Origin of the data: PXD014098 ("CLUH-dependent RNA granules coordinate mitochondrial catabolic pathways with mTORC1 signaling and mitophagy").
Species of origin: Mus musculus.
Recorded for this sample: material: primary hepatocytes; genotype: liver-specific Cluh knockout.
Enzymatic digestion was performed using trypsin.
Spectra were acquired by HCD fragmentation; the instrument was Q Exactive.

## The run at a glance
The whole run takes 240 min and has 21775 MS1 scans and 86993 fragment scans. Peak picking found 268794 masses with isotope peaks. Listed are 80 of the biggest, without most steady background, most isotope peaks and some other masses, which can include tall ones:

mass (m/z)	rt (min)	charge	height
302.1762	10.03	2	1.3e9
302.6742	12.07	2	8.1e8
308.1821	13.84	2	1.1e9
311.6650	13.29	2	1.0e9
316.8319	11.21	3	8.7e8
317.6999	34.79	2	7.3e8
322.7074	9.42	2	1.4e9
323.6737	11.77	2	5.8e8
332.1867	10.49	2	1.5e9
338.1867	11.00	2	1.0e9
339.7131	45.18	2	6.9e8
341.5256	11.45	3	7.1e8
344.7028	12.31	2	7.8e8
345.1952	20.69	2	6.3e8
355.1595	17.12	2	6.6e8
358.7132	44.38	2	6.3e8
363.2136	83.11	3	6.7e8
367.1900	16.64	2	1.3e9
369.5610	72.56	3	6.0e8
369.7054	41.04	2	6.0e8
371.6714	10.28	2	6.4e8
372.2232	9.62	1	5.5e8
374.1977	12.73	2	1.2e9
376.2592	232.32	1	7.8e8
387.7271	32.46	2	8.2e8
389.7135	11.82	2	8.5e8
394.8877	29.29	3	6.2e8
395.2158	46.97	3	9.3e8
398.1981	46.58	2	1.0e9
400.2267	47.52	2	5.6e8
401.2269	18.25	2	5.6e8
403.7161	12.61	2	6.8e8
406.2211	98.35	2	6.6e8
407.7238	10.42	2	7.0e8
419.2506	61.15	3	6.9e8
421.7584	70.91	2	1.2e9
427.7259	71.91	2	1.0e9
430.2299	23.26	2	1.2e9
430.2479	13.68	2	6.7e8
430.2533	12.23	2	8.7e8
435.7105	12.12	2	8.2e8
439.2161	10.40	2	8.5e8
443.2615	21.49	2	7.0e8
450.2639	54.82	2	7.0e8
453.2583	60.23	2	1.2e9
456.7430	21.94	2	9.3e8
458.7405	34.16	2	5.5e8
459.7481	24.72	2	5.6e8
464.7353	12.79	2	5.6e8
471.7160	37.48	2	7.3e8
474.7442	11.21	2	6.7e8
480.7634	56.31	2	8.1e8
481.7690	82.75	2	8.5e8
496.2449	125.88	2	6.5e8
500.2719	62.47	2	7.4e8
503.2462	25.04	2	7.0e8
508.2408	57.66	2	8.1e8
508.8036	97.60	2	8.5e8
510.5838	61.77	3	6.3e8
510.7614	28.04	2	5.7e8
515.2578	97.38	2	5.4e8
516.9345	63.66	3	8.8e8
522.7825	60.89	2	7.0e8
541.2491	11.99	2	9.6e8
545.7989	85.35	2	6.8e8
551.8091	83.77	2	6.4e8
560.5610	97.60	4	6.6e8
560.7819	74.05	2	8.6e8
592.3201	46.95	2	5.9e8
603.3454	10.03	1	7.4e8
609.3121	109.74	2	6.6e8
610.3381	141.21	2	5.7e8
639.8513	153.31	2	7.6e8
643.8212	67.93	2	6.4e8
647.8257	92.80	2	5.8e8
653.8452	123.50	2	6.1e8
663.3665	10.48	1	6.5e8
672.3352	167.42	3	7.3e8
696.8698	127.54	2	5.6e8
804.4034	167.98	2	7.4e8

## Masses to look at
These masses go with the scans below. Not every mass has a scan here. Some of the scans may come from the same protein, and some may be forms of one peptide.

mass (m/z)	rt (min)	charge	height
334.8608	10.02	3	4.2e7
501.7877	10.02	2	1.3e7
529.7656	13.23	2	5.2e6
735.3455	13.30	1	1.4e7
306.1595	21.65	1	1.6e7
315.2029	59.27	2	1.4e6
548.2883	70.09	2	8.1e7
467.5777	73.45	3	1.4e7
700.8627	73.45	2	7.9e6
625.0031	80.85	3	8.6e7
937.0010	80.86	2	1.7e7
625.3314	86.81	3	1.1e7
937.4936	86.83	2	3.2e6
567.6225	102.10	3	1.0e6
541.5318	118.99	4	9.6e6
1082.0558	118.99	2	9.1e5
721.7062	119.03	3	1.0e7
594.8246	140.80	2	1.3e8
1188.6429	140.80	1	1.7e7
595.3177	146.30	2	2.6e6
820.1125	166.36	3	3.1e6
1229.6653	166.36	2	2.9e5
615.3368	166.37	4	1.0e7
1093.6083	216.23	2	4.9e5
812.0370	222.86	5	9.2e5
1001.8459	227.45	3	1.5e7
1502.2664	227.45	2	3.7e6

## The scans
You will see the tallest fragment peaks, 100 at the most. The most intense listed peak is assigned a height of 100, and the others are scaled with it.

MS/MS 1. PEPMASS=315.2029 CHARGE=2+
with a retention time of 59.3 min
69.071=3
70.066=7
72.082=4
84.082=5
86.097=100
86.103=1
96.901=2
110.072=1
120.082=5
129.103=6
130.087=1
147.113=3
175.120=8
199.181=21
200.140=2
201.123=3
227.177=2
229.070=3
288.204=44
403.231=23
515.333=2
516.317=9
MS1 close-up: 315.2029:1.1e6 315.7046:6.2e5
Peak identities: 84.082: Imm-K-NH3 | 86.097: Imm-L/I | 129.103: y(1)-H2O | 130.087: y(1)-NH3 | 147.113: y(1) | 199.181: a(2) | 227.177: b(2) | 403.231: y(5) | 516.317: y(6)
Call: ILAAGGK
ID confidence: low
Runners-up: none

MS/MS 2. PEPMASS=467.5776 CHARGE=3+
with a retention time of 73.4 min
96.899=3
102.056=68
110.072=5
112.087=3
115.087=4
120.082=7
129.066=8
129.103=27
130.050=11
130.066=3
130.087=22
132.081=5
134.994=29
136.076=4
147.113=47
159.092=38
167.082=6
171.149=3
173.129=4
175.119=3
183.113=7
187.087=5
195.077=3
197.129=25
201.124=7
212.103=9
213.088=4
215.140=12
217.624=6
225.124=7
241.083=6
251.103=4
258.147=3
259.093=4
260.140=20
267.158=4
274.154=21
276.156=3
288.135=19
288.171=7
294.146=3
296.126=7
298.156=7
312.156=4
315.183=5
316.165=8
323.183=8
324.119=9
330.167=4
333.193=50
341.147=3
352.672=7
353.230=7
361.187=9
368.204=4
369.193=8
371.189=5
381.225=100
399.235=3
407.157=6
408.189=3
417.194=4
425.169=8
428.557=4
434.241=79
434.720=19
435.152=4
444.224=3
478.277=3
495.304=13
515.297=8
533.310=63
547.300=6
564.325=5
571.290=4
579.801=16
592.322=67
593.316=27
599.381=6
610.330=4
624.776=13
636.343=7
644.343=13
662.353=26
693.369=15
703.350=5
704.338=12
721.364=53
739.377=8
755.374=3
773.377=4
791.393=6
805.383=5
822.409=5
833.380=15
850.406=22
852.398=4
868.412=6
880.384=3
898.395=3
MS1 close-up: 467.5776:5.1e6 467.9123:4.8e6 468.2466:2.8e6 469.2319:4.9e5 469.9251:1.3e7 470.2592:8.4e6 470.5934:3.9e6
Peak identities: 102.056: a(1) | 112.087: Imm-R-NH3 | 129.103: y(1)-H2O | 130.087: y(1)-NH3 | 147.113: y(1) | 159.092: Imm-W | 173.129: internal VT-CO | 183.113: internal VT-H2O | 201.124: internal VT | 212.103: internal PN | 215.140: a(2) | 217.624: y(3) 2+ | 225.124: b(2)-H2O | 241.083: internal EE-H2O | 259.093: internal EE | 260.140: internal TW-CO | 267.158: y(4) 2+ | 288.135: internal TW | 312.156: internal EVT-H2O | 315.183: y(2)-H2O | 316.165: y(2)-NH3 | 330.167: internal EVT | 333.193: y(2) | 341.147: internal PNE | 361.187: b(6)-H2O 2+ | 368.204: internal RPN | 381.225: b(3)-H2O | 399.235: b(3) | 434.241: y(3) | 444.224: y(7)-H2O 2+ | 478.277: b(4)-H2O | 515.297: y(4)-H2O | 533.310: y(4) | 571.290: y(9)-NH3 2+ | 579.801: y(9) 2+ | 592.322: b(5)-H2O | 610.330: b(5) | 636.343: y(10) 2+ | 644.343: y(5)-H2O | 662.353: y(5) | 721.364: b(6)-H2O | 739.377: b(6) | 773.377: y(6)-H2O | 791.393: y(6) | 850.406: b(7)-H2O | 868.412: b(7)
Call: ELRPNEEVTWK
ID confidence: high
Runners-up: none

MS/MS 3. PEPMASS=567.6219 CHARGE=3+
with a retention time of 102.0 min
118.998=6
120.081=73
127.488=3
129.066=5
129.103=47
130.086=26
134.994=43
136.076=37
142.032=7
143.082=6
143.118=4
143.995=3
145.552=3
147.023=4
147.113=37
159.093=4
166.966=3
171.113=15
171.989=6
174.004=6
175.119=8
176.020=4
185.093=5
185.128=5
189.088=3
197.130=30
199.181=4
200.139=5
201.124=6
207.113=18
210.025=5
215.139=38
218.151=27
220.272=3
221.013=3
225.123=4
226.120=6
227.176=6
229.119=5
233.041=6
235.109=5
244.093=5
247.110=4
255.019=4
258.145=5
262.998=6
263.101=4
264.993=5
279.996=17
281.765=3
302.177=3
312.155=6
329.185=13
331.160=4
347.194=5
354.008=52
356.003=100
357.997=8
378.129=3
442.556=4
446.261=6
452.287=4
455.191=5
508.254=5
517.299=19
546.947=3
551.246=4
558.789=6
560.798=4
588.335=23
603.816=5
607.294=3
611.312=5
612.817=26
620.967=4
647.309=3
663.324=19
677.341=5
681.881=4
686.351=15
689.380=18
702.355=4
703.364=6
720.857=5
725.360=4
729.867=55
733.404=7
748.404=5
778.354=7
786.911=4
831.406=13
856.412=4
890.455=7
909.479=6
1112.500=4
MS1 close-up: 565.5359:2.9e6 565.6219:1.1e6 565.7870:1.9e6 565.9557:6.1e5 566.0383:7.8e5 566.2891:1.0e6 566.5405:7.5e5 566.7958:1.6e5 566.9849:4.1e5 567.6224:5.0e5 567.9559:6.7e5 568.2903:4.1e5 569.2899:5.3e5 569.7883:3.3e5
Peak identities: 120.081: Imm-F | 129.103: y(1)-H2O | 130.086: y(1)-NH3 | 136.076: Imm-Y | 143.082: internal AA | 143.118: internal AV-CO | 147.113: y(1) | 171.113: internal AV | 200.139: y(2)-H2O | 201.124: y(2)-NH3 | 207.113: internal SF-CO | 215.139: a(2) | 218.151: y(2) | 225.123: b(2)-H2O | 229.119: internal VE | 235.109: internal SF | 312.155: b(3)-H2O | 329.185: y(3)-H2O | 347.194: y(3) | 446.261: y(4) | 517.299: y(5) | 588.335: y(6) | 603.816: y(11)-H2O 2+ | 612.817: y(11) 2+ | 677.341: y(12)-H2O 2+ | 686.351: y(12) 2+ | 689.380: y(7) | 702.355: b(6)-H2O | 720.857: y(13)-H2O 2+ | 729.867: y(13) 2+ | 831.406: b(7)-H2O
Call: ELSFSREYTAAVEAK
ID confidence: high
Runners-up: none

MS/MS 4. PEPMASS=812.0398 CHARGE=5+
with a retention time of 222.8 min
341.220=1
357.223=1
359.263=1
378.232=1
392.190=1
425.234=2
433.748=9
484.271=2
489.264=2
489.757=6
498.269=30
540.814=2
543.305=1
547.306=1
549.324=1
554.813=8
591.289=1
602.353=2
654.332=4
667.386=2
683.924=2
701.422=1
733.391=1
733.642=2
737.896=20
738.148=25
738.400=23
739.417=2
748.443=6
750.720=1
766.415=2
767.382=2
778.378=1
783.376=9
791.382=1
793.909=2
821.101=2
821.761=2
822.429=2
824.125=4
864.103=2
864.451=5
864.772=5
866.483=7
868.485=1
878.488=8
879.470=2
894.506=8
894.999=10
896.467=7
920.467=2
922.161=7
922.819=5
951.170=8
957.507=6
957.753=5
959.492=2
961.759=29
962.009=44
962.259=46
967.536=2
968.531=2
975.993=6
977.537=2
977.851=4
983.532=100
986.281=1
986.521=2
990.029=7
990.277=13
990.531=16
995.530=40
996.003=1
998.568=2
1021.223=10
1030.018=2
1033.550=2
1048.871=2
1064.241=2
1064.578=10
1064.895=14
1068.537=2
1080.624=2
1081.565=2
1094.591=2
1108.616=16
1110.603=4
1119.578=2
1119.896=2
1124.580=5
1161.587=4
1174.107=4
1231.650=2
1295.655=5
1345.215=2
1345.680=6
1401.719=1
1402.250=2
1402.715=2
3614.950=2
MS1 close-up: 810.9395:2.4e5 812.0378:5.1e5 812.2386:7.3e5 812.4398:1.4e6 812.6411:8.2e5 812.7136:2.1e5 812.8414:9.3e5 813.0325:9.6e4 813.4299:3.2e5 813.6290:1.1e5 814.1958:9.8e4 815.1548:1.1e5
Peak identities: 359.263: y(3) | 425.234: b(8)-NH3 2+ | 433.748: b(8) 2+ | 489.264: b(9)-H2O 2+ | 489.757: b(9)-NH3 2+ | 498.269: b(9) 2+ | 554.813: b(10) 2+ | 602.353: y(5) | 667.386: b(6) | 683.924: y(12) 2+ | 701.422: y(6) | 748.443: y(13) 2+ | 793.909: b(14) 2+ | 824.125: y(21) 3+ | 866.483: b(8) | 878.488: y(22) 3+ | 894.506: y(15) 2+ | 922.161: y(23) 3+ | 951.170: y(24) 3+ | 967.536: a(9) | 968.531: a(9) isotope | 983.532: y(25) 3+ | 995.530: b(9) | 1021.223: y(26) 3+ | 1064.241: y(27) 3+ | 1080.624: a(10) | 1081.565: b(28) 3+ | 1108.616: b(10) | 1345.680: b(23) 2+
Call: VLSRPNAQELPSMYQRLGLDYEERVLPSIVNEVLK
ID confidence: fairly high
Runners-up: none

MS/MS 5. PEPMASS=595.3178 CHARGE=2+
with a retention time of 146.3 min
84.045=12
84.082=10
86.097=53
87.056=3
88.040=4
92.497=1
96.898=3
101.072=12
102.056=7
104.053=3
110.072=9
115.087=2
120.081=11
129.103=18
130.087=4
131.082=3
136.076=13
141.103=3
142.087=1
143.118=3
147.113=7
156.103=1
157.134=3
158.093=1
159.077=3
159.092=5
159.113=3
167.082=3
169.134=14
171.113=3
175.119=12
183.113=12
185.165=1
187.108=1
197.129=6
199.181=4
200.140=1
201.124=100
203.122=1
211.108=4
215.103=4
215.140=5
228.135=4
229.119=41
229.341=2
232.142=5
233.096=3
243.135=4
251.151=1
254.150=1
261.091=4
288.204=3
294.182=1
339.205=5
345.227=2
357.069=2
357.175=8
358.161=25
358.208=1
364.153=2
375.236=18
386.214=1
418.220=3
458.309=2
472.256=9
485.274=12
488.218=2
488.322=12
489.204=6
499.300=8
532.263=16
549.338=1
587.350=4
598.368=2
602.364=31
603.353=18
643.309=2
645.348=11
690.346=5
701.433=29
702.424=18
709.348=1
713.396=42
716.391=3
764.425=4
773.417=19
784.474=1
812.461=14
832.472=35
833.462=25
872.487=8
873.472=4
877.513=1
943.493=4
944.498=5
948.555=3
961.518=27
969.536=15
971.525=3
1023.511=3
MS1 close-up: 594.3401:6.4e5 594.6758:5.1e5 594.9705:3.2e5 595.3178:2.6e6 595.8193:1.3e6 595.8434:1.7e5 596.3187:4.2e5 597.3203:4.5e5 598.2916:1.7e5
Peak identities: 86.097: Imm-L/I | 87.056: Imm-N | 88.040: a(1) | 104.053: Imm-M | 158.093: y(1)-NH3 | 175.119: y(1) | 200.140: internal NI-CO | 201.124: a(2) | 211.108: b(2)-H2O | 215.140: internal LQ(+0.98)-CO | 228.135: internal NI | 229.119: b(2) | 233.096: internal Q(+0.98)M-CO | 243.135: internal LQ(+0.98) | 261.091: internal Q(+0.98)M | 288.204: y(2) | 358.161: b(3) | 358.208: y(3)-NH3 | 375.236: y(3) | 472.256: y(8)-H2O 2+ | 488.322: y(4) | 489.204: b(4) | 602.364: y(5) | 701.433: y(6) | 832.472: y(7) | 944.498: y(8)-NH3 | 961.518: y(8)
Call: DLQ(+0.98)MVNISLR
ID confidence: high
Runners-up: none

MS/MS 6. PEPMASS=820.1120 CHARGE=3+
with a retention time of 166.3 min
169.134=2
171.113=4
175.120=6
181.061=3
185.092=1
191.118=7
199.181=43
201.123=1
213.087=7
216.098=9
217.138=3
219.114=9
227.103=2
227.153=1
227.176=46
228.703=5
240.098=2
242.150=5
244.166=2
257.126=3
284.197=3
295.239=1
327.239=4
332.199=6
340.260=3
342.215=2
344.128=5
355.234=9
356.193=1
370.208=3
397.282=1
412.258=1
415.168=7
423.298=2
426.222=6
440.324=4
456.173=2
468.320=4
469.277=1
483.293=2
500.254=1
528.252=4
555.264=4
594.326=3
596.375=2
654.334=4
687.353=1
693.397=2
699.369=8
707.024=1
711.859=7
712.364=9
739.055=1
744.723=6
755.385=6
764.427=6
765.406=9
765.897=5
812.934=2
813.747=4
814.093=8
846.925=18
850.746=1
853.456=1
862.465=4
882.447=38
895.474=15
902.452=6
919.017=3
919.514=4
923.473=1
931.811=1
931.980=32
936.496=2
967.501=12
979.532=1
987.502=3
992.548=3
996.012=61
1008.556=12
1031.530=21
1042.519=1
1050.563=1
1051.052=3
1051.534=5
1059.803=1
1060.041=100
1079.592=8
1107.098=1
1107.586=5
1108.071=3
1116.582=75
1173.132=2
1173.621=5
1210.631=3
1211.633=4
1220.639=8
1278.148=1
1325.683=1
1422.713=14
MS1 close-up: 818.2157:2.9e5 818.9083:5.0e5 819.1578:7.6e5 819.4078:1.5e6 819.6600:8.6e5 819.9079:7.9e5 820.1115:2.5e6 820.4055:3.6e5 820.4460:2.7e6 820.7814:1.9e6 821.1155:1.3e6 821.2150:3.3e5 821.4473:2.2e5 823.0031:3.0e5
Peak identities: 171.113: internal LG | 175.120: y(1) | 199.181: a(2) | 201.123: internal TV | 227.176: b(2) | 242.150: internal LGA | 257.126: internal GAGA | 284.197: internal LLG | 340.260: b(3) | 355.234: internal LLGA | 397.282: b(4) | 426.222: y(4) | 440.324: a(5) | 468.320: b(5) | 555.264: y(5) | 596.375: b(7) | 654.334: y(6) | 687.353: y(12) 2+ | 744.723: y(22) 3+ | 755.385: y(7) | 846.925: y(15) 2+ | 882.447: y(16) 2+ | 902.452: y(8) | 923.473: y(17)-NH3 2+ | 931.980: y(17) 2+ | 967.501: y(18) 2+ | 987.502: y(19)-NH3 2+ | 996.012: y(19) 2+ | 1008.556: b(20)-NH3 2+ | 1031.530: y(20) 2+ | 1051.534: y(21)-NH3 2+ | 1060.041: y(21) 2+ | 1107.586: y(22)-H2O 2+ | 1108.071: y(22)-NH3 2+ | 1116.582: y(22) 2+ | 1173.132: y(23) 2+
Call: LLLGAGAVAYGVRESVFTVEGGHR
ID confidence: high
Runners-up: none

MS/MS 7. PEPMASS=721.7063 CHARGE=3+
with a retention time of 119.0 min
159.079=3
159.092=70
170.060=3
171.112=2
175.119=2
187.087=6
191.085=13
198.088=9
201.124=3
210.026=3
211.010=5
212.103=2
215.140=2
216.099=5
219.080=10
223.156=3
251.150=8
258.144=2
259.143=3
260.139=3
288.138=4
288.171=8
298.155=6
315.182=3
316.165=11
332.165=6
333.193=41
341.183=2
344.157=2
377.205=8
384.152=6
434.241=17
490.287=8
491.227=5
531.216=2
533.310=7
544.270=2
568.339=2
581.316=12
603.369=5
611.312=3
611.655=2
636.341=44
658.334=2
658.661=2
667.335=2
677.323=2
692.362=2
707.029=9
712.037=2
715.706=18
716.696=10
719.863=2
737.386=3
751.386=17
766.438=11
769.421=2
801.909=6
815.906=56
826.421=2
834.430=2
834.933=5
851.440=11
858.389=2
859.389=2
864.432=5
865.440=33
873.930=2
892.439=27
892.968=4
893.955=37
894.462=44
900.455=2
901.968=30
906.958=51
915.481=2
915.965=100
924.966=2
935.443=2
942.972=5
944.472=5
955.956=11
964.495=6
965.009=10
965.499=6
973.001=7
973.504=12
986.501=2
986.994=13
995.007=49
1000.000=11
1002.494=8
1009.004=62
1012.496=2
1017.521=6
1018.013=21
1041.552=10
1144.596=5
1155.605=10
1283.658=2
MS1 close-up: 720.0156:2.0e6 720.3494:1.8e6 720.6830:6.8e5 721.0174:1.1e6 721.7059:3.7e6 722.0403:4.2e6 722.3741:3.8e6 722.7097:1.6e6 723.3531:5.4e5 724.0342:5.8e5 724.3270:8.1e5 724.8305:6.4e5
Against scan 2, the neutral mass is about 762.39 Da heavier. Recurring here: that scan's y(2), y(3), y(4) and y(10) 2+.
Peak identities: 159.092: Imm-W | 191.085: a(2) | 201.124: internal VT | 212.103: internal PN | 219.080: b(2) | 260.139: internal TW-CO | 288.138: internal TW | 315.182: y(2)-H2O | 316.165: y(2)-NH3 | 332.165: b(3) | 333.193: y(2) | 434.241: y(3) | 533.310: y(4) | 581.316: b(9) 2+ | 636.341: y(10) 2+ | 715.706: parent-H2O 3+ | 751.386: b(12) 2+ | 815.906: b(13) 2+ | 834.430: y(13)-NH3 2+ | 865.440: b(14) 2+ | 892.439: b(7) | 906.958: b(15)-H2O 2+ | 915.965: b(15) 2+ | 1000.000: b(16)-H2O 2+ | 1002.494: y(8) | 1009.004: b(16) 2+ | 1144.596: b(9)-NH3
Call: SMLFQRELRPNEEVTWK
ID confidence: high
Runners-up: none

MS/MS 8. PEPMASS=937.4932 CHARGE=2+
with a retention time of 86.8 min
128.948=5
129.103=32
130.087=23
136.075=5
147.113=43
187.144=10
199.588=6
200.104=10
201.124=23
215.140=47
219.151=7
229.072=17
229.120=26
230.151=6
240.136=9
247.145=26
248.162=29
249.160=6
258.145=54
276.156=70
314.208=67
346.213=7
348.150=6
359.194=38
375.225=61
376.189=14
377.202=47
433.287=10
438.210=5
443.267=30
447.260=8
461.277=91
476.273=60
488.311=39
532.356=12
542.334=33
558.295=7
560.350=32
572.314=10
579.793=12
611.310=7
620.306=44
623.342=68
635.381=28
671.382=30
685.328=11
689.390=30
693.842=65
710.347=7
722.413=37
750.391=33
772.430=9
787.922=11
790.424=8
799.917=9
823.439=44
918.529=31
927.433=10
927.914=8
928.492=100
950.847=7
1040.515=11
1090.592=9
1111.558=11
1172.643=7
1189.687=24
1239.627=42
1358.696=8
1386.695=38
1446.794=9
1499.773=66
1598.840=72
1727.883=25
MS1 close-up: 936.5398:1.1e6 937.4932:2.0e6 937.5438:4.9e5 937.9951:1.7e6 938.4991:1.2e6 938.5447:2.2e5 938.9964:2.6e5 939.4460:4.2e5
Peak identities: 129.103: y(1)-H2O | 130.087: y(1)-NH3 | 147.113: y(1) | 200.104: internal AQ | 201.124: a(2) | 229.120: b(2) | 258.145: y(2)-H2O | 276.156: y(2) | 375.225: y(3) | 488.311: y(4) | 611.310: b(11)-H2O 2+ | 620.306: b(11) 2+ | 635.381: y(5) | 685.328: b(6) | 693.842: b(12) 2+ | 750.391: b(13) 2+ | 787.922: y(13) 2+ | 799.917: b(14) 2+ | 823.439: y(14) 2+ | 928.492: parent-H2O 2+ | 1040.515: b(9) | 1111.558: b(10) | 1172.643: y(10)-NH3 | 1189.687: y(10) | 1239.627: b(11) | 1358.696: a(12) | 1386.695: b(12) | 1446.794: y(12) | 1499.773: b(13) | 1598.840: b(14) | 1727.883: b(15)
Call: Q(+0.98)VAQQEAQRAQFLVEK
ID confidence: fairly high
Runners-up: none

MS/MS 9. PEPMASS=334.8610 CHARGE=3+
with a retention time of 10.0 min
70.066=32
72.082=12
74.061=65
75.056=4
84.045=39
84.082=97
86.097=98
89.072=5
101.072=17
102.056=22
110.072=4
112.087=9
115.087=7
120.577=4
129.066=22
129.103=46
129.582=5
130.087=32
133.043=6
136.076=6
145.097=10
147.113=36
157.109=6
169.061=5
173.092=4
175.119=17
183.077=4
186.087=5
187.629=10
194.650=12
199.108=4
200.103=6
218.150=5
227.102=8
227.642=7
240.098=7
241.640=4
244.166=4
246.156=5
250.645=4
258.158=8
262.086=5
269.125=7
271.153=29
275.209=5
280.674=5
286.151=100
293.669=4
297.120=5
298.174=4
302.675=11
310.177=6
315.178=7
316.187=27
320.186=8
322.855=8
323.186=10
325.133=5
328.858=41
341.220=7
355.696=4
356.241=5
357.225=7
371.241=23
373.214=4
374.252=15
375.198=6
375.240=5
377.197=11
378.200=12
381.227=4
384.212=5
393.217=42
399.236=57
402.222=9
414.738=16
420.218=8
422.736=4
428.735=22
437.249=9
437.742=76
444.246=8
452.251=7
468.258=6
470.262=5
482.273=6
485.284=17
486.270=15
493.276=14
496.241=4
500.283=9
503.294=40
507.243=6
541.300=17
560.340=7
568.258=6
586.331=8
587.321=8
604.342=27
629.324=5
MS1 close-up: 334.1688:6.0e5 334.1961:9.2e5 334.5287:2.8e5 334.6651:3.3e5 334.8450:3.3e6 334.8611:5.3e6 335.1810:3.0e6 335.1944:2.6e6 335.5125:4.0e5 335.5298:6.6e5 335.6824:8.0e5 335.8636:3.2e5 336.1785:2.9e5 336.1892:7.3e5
Peak identities: 74.061: y(1) 2+ | 84.045: Imm-E-H2O | 84.082: Imm-K-NH3 | 86.097: Imm-L/I | 102.056: Imm-E | 112.087: Imm-R-NH3 | 129.103: y(1)-H2O | 130.087: y(1)-NH3 | 147.113: y(1) | 187.629: y(3) 2+ | 218.150: y(2) | 241.640: b(4)-H2O 2+ | 250.645: b(4) 2+ | 258.158: a(2) | 269.125: b(2)-NH3 | 286.151: b(2) | 293.669: y(5)-H2O 2+ | 302.675: y(5) 2+ | 328.858: parent-H2O 3+ | 356.241: y(3)-H2O | 357.225: y(3)-NH3 | 371.241: a(3) | 374.252: y(3) | 381.227: b(3)-H2O | 384.212: b(6)-H2O 2+ | 393.217: b(6) 2+ | 399.236: b(3) | 420.218: b(7)-NH3 2+ | 428.735: b(7) 2+ | 482.273: b(4)-H2O | 485.284: y(4)-H2O | 486.270: y(4)-NH3 | 500.283: b(4) | 503.294: y(4) | 586.331: y(5)-H2O | 587.321: y(5)-NH3 | 604.342: y(5) | 629.324: b(5)
Call: RELTERAK
ID confidence: high
Runners-up: none

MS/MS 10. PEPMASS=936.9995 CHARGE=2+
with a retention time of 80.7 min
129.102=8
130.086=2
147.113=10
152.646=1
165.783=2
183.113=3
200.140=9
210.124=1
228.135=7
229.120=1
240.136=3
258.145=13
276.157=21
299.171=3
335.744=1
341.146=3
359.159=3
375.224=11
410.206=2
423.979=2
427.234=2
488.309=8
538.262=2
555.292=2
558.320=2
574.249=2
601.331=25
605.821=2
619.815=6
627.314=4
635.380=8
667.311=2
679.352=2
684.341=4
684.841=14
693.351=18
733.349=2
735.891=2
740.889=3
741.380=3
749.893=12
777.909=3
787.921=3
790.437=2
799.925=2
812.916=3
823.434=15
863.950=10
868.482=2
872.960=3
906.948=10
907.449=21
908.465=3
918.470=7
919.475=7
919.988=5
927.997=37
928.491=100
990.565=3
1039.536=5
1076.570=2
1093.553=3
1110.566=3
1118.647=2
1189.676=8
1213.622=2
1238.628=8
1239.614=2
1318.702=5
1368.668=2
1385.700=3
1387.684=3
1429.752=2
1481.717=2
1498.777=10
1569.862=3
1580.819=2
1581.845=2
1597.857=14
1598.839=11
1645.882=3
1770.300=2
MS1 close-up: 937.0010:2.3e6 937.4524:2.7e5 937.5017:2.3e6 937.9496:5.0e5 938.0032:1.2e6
Compared with scan 8, the neutral mass is about 0.99 Da lighter. The peaks in common include that scan's y(1), y(2), y(3), y(4), y(5), y(10), y(13) 2+ and y(14) 2+. Moved by the same mass: that scan's b(2) to 228.135, b(6) to 684.341, b(9) to 1039.536, b(10) to 1110.566, b(11) to 1238.628.
Peak identities: 129.102: y(1)-H2O | 130.086: y(1)-NH3 | 147.113: y(1) | 200.140: a(2) | 210.124: b(2)-H2O | 228.135: b(2) | 229.120: internal VE | 258.145: y(2)-H2O | 276.157: y(2) | 299.171: b(3) | 375.224: y(3) | 410.206: b(4)-NH3 | 427.234: b(4) | 488.309: y(4) | 538.262: b(5)-NH3 | 555.292: b(5) | 619.815: b(11) 2+ | 635.380: y(5) | 667.311: b(6)-NH3 | 684.341: b(6) | 684.841: b(12)-NH3 2+ | 693.351: b(12) 2+ | 740.889: b(13)-H2O 2+ | 741.380: b(13)-NH3 2+ | 749.893: b(13) 2+ | 787.921: y(13) 2+ | 823.434: y(14) 2+ | 863.950: b(15) 2+ | 872.960: y(15) 2+ | 927.997: parent-H2O 2+ | 928.491: parent-NH3 2+ | 990.565: y(8) | 1039.536: b(9) | 1093.553: b(10)-NH3 | 1110.566: b(10) | 1118.647: y(9) | 1189.676: y(10) | 1238.628: b(11) | 1318.702: y(11) | 1368.668: b(12)-NH3 | 1385.700: b(12) | 1429.752: y(12)-NH3 | 1498.777: b(13) | 1569.862: a(14) | 1580.819: b(14)-NH3 | 1597.857: b(14) | 1645.882: y(14)
Call: QVAQQEAQRAQFLVEK
ID confidence: high
Runners-up: none

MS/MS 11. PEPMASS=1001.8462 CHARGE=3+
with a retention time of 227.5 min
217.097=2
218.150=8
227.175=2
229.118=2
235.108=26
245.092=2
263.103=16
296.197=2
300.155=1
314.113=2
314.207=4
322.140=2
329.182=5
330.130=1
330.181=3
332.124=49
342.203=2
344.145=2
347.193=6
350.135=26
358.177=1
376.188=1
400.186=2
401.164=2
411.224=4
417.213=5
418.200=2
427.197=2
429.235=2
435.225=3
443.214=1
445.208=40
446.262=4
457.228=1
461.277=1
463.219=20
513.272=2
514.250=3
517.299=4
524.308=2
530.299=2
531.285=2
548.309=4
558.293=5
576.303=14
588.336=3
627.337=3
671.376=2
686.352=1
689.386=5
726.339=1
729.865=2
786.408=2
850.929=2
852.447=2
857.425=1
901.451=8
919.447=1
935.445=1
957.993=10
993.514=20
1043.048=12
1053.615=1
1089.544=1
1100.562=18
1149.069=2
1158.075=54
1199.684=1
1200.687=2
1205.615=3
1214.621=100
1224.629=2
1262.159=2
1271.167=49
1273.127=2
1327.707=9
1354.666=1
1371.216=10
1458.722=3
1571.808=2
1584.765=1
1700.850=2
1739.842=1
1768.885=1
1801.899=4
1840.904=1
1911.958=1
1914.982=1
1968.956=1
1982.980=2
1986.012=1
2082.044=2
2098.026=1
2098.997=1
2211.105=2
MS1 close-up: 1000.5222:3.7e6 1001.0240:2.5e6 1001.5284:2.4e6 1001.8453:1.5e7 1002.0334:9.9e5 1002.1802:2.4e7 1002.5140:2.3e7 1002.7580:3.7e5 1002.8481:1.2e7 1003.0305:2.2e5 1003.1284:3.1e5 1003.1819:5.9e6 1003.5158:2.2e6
Relative to scan 3, this peptide measures about 1302.67 Da heavier. Recurring here: that scan's y(2), y(3), y(4), y(5), y(6), y(12) 2+ and y(13) 2+.
Peak identities: 218.150: y(2) | 227.175: internal LI | 229.118: internal LD | 235.108: a(2) | 245.092: b(2)-H2O | 263.103: b(2) | 296.197: internal SLI-H2O | 300.155: internal AVE | 314.207: internal SLI | 322.140: a(3) | 329.182: y(3)-H2O | 330.130: internal DDV | 332.124: b(3)-H2O | 342.203: internal ILD | 344.145: internal LDD | 347.193: y(3) | 350.135: b(3) | 401.164: internal DDVA | 429.235: y(4)-NH3 | 435.225: a(4) | 443.214: internal LDDV | 445.208: b(4)-H2O | 446.262: y(4) | 457.228: internal ILDD | 461.277: internal FSLI | 463.219: b(4) | 517.299: y(5) | 548.309: a(5) | 558.293: b(5)-H2O | 576.303: b(5) | 588.336: y(6) | 671.376: b(6)-H2O | 686.352: y(12) 2+ | 689.386: b(6) | 729.865: y(13) 2+ | 786.408: y(14) 2+ | 850.929: y(15) 2+ | 852.447: y(8) | 901.451: y(16) 2+ | 919.447: b(8) | 957.993: y(17) 2+ | 993.514: y(18) 2+ | 1043.048: y(19) 2+ | 1089.544: b(10) | 1100.562: y(20) 2+ | 1149.069: b(20)-H2O 2+ | 1158.075: b(20) 2+ | 1205.615: y(22)-H2O 2+ | 1214.621: y(22) 2+ | 1224.629: y(11) | 1262.159: y(23)-H2O 2+ | 1271.167: y(23) 2+ | 1327.707: y(24) 2+ | 1354.666: y(12)-NH3 | 1371.216: y(25) 2+ | 1458.722: y(13) | 1571.808: y(14) | 1700.850: y(15) | 1801.899: y(16) | 1914.982: y(17) | 1986.012: y(18)
Call: DFSLILDDVAITELSFSREYTAAVEAK
ID confidence: high
Runners-up: none

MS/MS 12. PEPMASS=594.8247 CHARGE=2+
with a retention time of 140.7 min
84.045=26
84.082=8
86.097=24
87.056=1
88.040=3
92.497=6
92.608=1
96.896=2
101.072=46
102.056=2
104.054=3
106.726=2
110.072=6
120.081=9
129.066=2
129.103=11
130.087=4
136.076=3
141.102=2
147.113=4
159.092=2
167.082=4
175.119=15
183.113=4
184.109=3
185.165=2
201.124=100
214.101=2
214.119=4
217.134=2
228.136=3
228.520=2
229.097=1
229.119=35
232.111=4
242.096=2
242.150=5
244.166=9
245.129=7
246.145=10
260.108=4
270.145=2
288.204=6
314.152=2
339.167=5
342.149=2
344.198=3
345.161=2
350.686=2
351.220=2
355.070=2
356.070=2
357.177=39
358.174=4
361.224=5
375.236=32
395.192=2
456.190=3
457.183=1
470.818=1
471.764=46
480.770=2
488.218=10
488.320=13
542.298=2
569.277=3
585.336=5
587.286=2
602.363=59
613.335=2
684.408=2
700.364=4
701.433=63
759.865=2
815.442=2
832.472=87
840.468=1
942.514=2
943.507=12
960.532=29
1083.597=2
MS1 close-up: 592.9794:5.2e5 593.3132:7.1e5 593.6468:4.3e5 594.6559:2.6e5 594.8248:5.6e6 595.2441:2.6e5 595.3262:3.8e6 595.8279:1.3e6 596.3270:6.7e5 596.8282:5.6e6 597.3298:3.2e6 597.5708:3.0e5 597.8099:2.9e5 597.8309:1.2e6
Against scan 5, the neutral mass is about 0.99 Da lighter. Shared peaks include that scan's b(2), y(1), y(2), y(3), y(4), y(5), y(6) and y(7). Moved by the same mass: that scan's b(3) to 357.177, b(4) to 488.218, y(8) to 960.532.
Peak identities: 84.045: Imm-Q-NH3 | 86.097: Imm-L/I | 87.056: Imm-N | 88.040: a(1) | 101.072: Imm-Q | 104.054: Imm-M | 175.119: y(1) | 201.124: a(2) | 214.119: internal VN | 228.136: internal NI | 229.119: b(2) | 232.111: internal QM-CO | 242.150: internal LQ | 260.108: internal QM | 288.204: y(2) | 339.167: b(3)-H2O | 345.161: internal MVN | 351.220: y(6) 2+ | 357.177: b(3) | 375.236: y(3) | 471.764: y(8)-H2O 2+ | 480.770: y(8) 2+ | 488.218: b(4) | 488.320: y(4) | 569.277: b(5)-H2O | 585.336: y(5)-NH3 | 587.286: b(5) | 602.363: y(5) | 684.408: y(6)-NH3 | 701.433: y(6) | 815.442: y(7)-NH3 | 832.472: y(7) | 942.514: y(8)-H2O | 943.507: y(8)-NH3 | 960.532: y(8)
Call: DLQMVNISLR
ID confidence: high
Runners-up: none

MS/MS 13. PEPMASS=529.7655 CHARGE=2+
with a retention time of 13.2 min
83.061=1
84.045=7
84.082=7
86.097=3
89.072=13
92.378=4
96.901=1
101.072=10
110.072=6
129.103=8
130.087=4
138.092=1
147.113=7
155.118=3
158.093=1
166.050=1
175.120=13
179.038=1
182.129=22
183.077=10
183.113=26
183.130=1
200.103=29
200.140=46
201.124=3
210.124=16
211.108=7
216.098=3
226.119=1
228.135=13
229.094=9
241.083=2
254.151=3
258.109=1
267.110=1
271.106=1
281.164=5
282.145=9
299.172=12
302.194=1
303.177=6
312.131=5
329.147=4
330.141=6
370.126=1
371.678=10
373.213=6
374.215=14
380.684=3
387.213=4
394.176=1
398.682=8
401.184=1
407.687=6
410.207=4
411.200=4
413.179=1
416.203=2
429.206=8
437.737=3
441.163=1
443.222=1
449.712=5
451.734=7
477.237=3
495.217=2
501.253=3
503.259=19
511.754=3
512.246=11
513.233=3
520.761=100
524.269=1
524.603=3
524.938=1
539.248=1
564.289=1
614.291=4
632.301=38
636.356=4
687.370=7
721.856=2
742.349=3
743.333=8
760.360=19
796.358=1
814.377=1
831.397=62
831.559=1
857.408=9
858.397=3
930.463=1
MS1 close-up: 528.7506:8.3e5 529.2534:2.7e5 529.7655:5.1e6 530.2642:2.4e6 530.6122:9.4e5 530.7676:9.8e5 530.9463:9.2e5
Relative to scan 10, this peptide measures about 814.47 Da lighter. Recurring here: scan 10's b(2) and b(3). Moved by the same mass, divided by the ion's charge: that scan's y(13) 2+ to 380.684 (y(6) 2+ here), y(14) to 831.397 (y(7) here), y(14) 2+ to 416.203 (y(7) 2+ here).
Peak identities: 84.045: Imm-E-H2O | 101.072: a(1) | 158.093: y(1)-NH3 | 175.120: y(1) | 200.103: internal AQ | 200.140: a(2) | 210.124: b(2)-H2O | 211.108: b(2)-NH3 | 228.135: b(2) | 258.109: internal QQ(+0.98) | 281.164: b(3)-H2O | 282.145: b(3)-NH3 | 299.172: b(3) | 303.177: y(2) | 329.147: internal AQQ(+0.98) | 371.678: y(6)-H2O 2+ | 374.215: y(3) | 380.684: y(6) 2+ | 407.687: y(7)-NH3 2+ | 410.207: b(4)-NH3 | 416.203: y(7) 2+ | 503.259: y(4) | 520.761: parent-H2O 2+ | 539.248: b(5)-NH3 | 614.291: y(5)-H2O | 632.301: y(5) | 742.349: y(6)-H2O | 743.333: y(6)-NH3 | 760.360: y(6) | 814.377: y(7)-NH3 | 831.397: y(7) | 930.463: y(8)
Call: QVAQQ(+0.98)EAQR
ID confidence: high
Runners-up: none

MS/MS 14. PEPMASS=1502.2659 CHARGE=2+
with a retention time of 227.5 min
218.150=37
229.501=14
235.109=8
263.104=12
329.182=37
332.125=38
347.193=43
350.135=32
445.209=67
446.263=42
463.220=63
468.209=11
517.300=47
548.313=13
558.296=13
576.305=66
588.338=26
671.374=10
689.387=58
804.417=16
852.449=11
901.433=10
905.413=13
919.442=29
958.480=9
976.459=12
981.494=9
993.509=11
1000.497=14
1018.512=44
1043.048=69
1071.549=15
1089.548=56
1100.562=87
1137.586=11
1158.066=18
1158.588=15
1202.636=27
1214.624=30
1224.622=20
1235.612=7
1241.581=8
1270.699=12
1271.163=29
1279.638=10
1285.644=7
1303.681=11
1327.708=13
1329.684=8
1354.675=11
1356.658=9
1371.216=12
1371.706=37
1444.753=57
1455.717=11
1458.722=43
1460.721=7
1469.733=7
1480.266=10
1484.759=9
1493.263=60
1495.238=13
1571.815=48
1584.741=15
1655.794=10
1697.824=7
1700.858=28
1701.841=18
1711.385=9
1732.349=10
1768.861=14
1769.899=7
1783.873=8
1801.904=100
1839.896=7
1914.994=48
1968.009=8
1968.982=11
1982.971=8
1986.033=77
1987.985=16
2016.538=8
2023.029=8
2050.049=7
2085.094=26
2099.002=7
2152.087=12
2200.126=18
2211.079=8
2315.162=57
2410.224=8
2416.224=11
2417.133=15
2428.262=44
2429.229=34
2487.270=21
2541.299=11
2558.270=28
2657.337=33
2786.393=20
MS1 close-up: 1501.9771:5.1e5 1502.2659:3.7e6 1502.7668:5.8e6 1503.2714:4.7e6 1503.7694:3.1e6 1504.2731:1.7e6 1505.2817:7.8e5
The same neutral mass as scan 11, in a different charge state and at about the same time. Shared peaks include that scan's y(18), y(18) 2+, y(19) 2+, y(20) 2+, y(22) 2+, y(23) 2+, y(24) 2+ and y(25) 2+.
Peak identities: 218.150: y(2) | 235.109: a(2) | 263.104: b(2) | 329.182: y(3)-H2O | 332.125: b(3)-H2O | 347.193: y(3) | 350.135: b(3) | 445.209: b(4)-H2O | 446.263: y(4) | 463.220: b(4) | 517.300: y(5) | 548.313: a(5) | 558.296: b(5)-H2O | 576.305: b(5) | 588.338: y(6) | 671.374: b(6)-H2O | 689.387: b(6) | 804.417: b(7) | 852.449: y(8) | 901.433: b(8)-H2O | 919.442: b(8) | 981.494: y(9) | 993.509: y(18) 2+ | 1000.497: b(9)-H2O | 1018.512: b(9) | 1043.048: y(19) 2+ | 1071.549: b(10)-H2O | 1089.548: b(10) | 1100.562: y(20) 2+ | 1137.586: y(10) | 1158.066: b(20) 2+ | 1202.636: b(11) | 1214.624: y(22) 2+ | 1224.622: y(11) | 1235.612: b(22)-NH3 2+ | 1271.163: y(23) 2+ | 1279.638: b(23) 2+ | 1303.681: b(12) | 1327.708: y(24) 2+ | 1354.675: y(12)-NH3 | 1371.216: y(25) 2+ | 1371.706: y(12) | 1444.753: y(26) 2+ | 1458.722: y(13) | 1493.263: parent-H2O 2+ | 1571.815: y(14) | 1700.858: y(15) | 1783.873: y(16)-H2O | 1801.904: y(16) | 1914.994: y(17) | 1968.009: y(18)-H2O | 1968.982: y(18)-NH3 | 1986.033: y(18) | 2023.029: b(18) | 2085.094: y(19) | 2152.087: b(19) | 2200.126: y(20) | 2315.162: b(20) | 2410.224: y(22)-H2O | 2416.224: b(21) | 2428.262: y(22) | 2541.299: y(23) | 2558.270: b(23) | 2657.337: b(24) | 2786.393: b(25)
Call: DFSLILDDVAITELSFSREYTAAVEAK
ID confidence: high
Runners-up: none

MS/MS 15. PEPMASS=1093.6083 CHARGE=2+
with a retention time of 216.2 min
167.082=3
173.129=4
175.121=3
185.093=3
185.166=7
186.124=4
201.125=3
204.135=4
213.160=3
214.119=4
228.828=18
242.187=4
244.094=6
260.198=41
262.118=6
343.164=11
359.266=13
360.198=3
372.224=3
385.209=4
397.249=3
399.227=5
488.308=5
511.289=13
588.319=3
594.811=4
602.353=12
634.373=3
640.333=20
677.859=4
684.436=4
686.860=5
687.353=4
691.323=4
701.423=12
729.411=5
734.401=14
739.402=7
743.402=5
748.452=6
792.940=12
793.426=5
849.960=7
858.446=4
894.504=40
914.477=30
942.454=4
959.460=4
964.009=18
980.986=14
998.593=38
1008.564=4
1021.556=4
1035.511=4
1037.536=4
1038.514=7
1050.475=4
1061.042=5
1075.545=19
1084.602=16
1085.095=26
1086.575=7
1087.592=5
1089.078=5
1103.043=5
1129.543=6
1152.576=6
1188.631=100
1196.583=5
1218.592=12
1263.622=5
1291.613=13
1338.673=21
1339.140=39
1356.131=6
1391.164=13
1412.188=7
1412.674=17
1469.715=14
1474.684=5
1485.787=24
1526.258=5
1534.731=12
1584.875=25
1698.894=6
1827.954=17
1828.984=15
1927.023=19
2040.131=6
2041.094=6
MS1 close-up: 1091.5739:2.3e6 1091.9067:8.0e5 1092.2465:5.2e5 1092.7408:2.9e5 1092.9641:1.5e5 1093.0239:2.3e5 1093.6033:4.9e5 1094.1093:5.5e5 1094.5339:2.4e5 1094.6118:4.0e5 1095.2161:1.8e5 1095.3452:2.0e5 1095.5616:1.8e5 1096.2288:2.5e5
Compared with scan 4, this peptide measures about 1869.96 Da lighter. Recurring here: that scan's y(3), y(5), y(6), y(13) 2+ and y(15) 2+.
Peak identities: 167.082: internal PS-H2O | 173.129: internal SI-CO | 185.093: internal PS | 185.166: internal VL-CO | 186.124: internal VN-CO | 201.125: internal SI | 213.160: internal VL | 214.119: internal VN | 242.187: y(2)-H2O | 244.094: internal NE | 260.198: y(2) | 343.164: internal VNE | 359.266: y(3) | 397.249: internal VLPS | 399.227: b(4) | 488.308: y(4) | 511.289: internal PSIVN | 594.811: b(10) 2+ | 602.353: y(5) | 640.333: internal PSIVNE | 677.859: b(12)-H2O 2+ | 686.860: b(12) 2+ | 691.323: b(6) | 701.423: y(6) | 734.401: b(13)-H2O 2+ | 743.402: b(13) 2+ | 748.452: y(13) 2+ | 792.940: b(14) 2+ | 849.960: b(15) 2+ | 894.504: y(15) 2+ | 914.477: b(16) 2+ | 959.460: b(8)-NH3 | 964.009: b(17) 2+ | 998.593: y(9) | 1008.564: y(17) 2+ | 1075.545: b(9) | 1084.602: parent-H2O 2+ | 1085.095: parent-NH3 2+ | 1188.631: b(10) | 1485.787: b(13) | 1584.875: b(14) | 1698.894: b(15) | 1827.954: b(16) | 1927.023: b(17) | 2040.131: b(18)
Call: LGLDYEERVLPSIVNEVLK
ID confidence: high
Runners-up: none

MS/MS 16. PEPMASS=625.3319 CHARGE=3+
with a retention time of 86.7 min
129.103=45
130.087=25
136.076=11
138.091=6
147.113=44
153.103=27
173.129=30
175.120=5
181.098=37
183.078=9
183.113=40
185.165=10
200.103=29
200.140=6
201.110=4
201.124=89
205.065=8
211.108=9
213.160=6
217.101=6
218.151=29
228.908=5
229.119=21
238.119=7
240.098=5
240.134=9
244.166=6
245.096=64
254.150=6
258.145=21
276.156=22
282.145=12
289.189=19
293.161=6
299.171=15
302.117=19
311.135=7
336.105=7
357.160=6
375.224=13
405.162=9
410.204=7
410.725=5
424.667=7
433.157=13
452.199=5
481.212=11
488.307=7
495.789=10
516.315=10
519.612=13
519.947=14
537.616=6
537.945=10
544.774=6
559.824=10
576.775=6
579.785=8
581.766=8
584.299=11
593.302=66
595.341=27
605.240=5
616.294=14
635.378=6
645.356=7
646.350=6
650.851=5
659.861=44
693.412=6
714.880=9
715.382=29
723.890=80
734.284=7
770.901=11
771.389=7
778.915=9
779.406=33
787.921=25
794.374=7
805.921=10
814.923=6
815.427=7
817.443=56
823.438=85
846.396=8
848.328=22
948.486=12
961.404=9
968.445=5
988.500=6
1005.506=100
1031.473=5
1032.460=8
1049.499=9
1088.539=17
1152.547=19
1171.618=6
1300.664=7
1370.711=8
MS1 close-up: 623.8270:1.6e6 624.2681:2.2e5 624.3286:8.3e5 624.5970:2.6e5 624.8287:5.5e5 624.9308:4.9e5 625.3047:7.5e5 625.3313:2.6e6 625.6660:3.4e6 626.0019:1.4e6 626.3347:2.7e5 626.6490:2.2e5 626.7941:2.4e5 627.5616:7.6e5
The same neutral mass as scan 8, at another charge and at about the same time. Shared peaks include scan 8's b(2), y(1), y(2), y(3), y(4), y(5), y(13) 2+ and y(14) 2+.
Peak identities: 129.103: y(1)-H2O | 130.087: y(1)-NH3 | 147.113: y(1) | 185.165: internal LV-CO | 200.103: internal AQ | 201.124: a(2) | 211.108: b(2)-H2O | 213.160: internal LV | 229.119: b(2) | 258.145: y(2)-H2O | 276.156: y(2) | 282.145: b(3)-H2O | 299.171: internal VAQ | 375.224: y(3) | 410.204: b(4)-H2O | 488.307: y(4) | 495.789: y(8) 2+ | 559.824: y(9) 2+ | 595.341: y(10) 2+ | 635.378: y(5) | 650.851: y(11)-H2O 2+ | 659.861: y(11) 2+ | 714.880: y(12)-H2O 2+ | 715.382: y(12)-NH3 2+ | 723.890: y(12) 2+ | 778.915: y(13)-H2O 2+ | 779.406: y(13)-NH3 2+ | 787.921: y(13) 2+ | 814.923: y(14)-NH3 2+ | 815.427: y(14)-NH3 2+ isotope | 817.443: y(7)-NH3 | 823.438: y(14) 2+
Call: Q(+0.98)VAQQEAQRAQFLVEK
ID confidence: high
Runners-up: none

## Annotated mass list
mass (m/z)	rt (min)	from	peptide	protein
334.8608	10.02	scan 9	RELTERAK	Phb2
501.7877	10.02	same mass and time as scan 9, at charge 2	RELTERAK	Phb2
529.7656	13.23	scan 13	QVAQQ(+0.98)EAQR	Phb2
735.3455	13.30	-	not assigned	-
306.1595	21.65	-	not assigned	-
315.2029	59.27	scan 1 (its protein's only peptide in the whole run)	ILAAGGK (only a guess)	Tbc1d31, if the peptide is right (rests on one peptide)
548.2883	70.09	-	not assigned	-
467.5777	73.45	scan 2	ELRPNEEVTWK	Ndufb1
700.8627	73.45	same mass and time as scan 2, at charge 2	ELRPNEEVTWK	Ndufb1
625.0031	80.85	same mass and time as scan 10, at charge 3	QVAQQEAQRAQFLVEK	Phb2
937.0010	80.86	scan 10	QVAQQEAQRAQFLVEK	Phb2
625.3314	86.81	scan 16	Q(+0.98)VAQQEAQRAQFLVEK	Phb2
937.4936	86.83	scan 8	Q(+0.98)VAQQEAQRAQFLVEK	Phb2
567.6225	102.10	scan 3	ELSFSREYTAAVEAK	Phb2
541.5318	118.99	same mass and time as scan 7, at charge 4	SMLFQRELRPNEEVTWK	Ndufb1
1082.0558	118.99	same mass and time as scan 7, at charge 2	SMLFQRELRPNEEVTWK	Ndufb1
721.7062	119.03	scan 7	SMLFQRELRPNEEVTWK	Ndufb1
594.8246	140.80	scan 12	DLQMVNISLR	Phb2
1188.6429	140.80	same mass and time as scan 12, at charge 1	DLQMVNISLR	Phb2
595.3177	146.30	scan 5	DLQ(+0.98)MVNISLR	Phb2
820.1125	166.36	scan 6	LLLGAGAVAYGVRESVFTVEGGHR	Phb2
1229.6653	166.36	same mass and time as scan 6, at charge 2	LLLGAGAVAYGVRESVFTVEGGHR	Phb2
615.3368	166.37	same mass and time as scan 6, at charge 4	LLLGAGAVAYGVRESVFTVEGGHR	Phb2
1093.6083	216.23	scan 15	LGLDYEERVLPSIVNEVLK	Phb2
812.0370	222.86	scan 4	VLSRPNAQELPSMYQRLGLDYEERVLPSIVNEVLK	Phb2
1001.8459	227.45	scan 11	DFSLILDDVAITELSFSREYTAAVEAK	Phb2
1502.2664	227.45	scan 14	DFSLILDDVAITELSFSREYTAAVEAK	Phb2

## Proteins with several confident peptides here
- Scans 2 and 7: 2 peptides of NADH dehydrogenase [ubiquinone] 1 beta subcomplex subunit 1 (Ndufb1, P0DN34). These scans cover residues 41-57 of its 57 residues.
- Scans 3, 4, 5, 6, 8, 9, 10, 11, 12, 13, 14, 15 and 16: 9 peptides of Prohibitin-2 (Phb2, O35129). These scans cover residues 25-48, 98-142 and 166-216 of its 299 residues.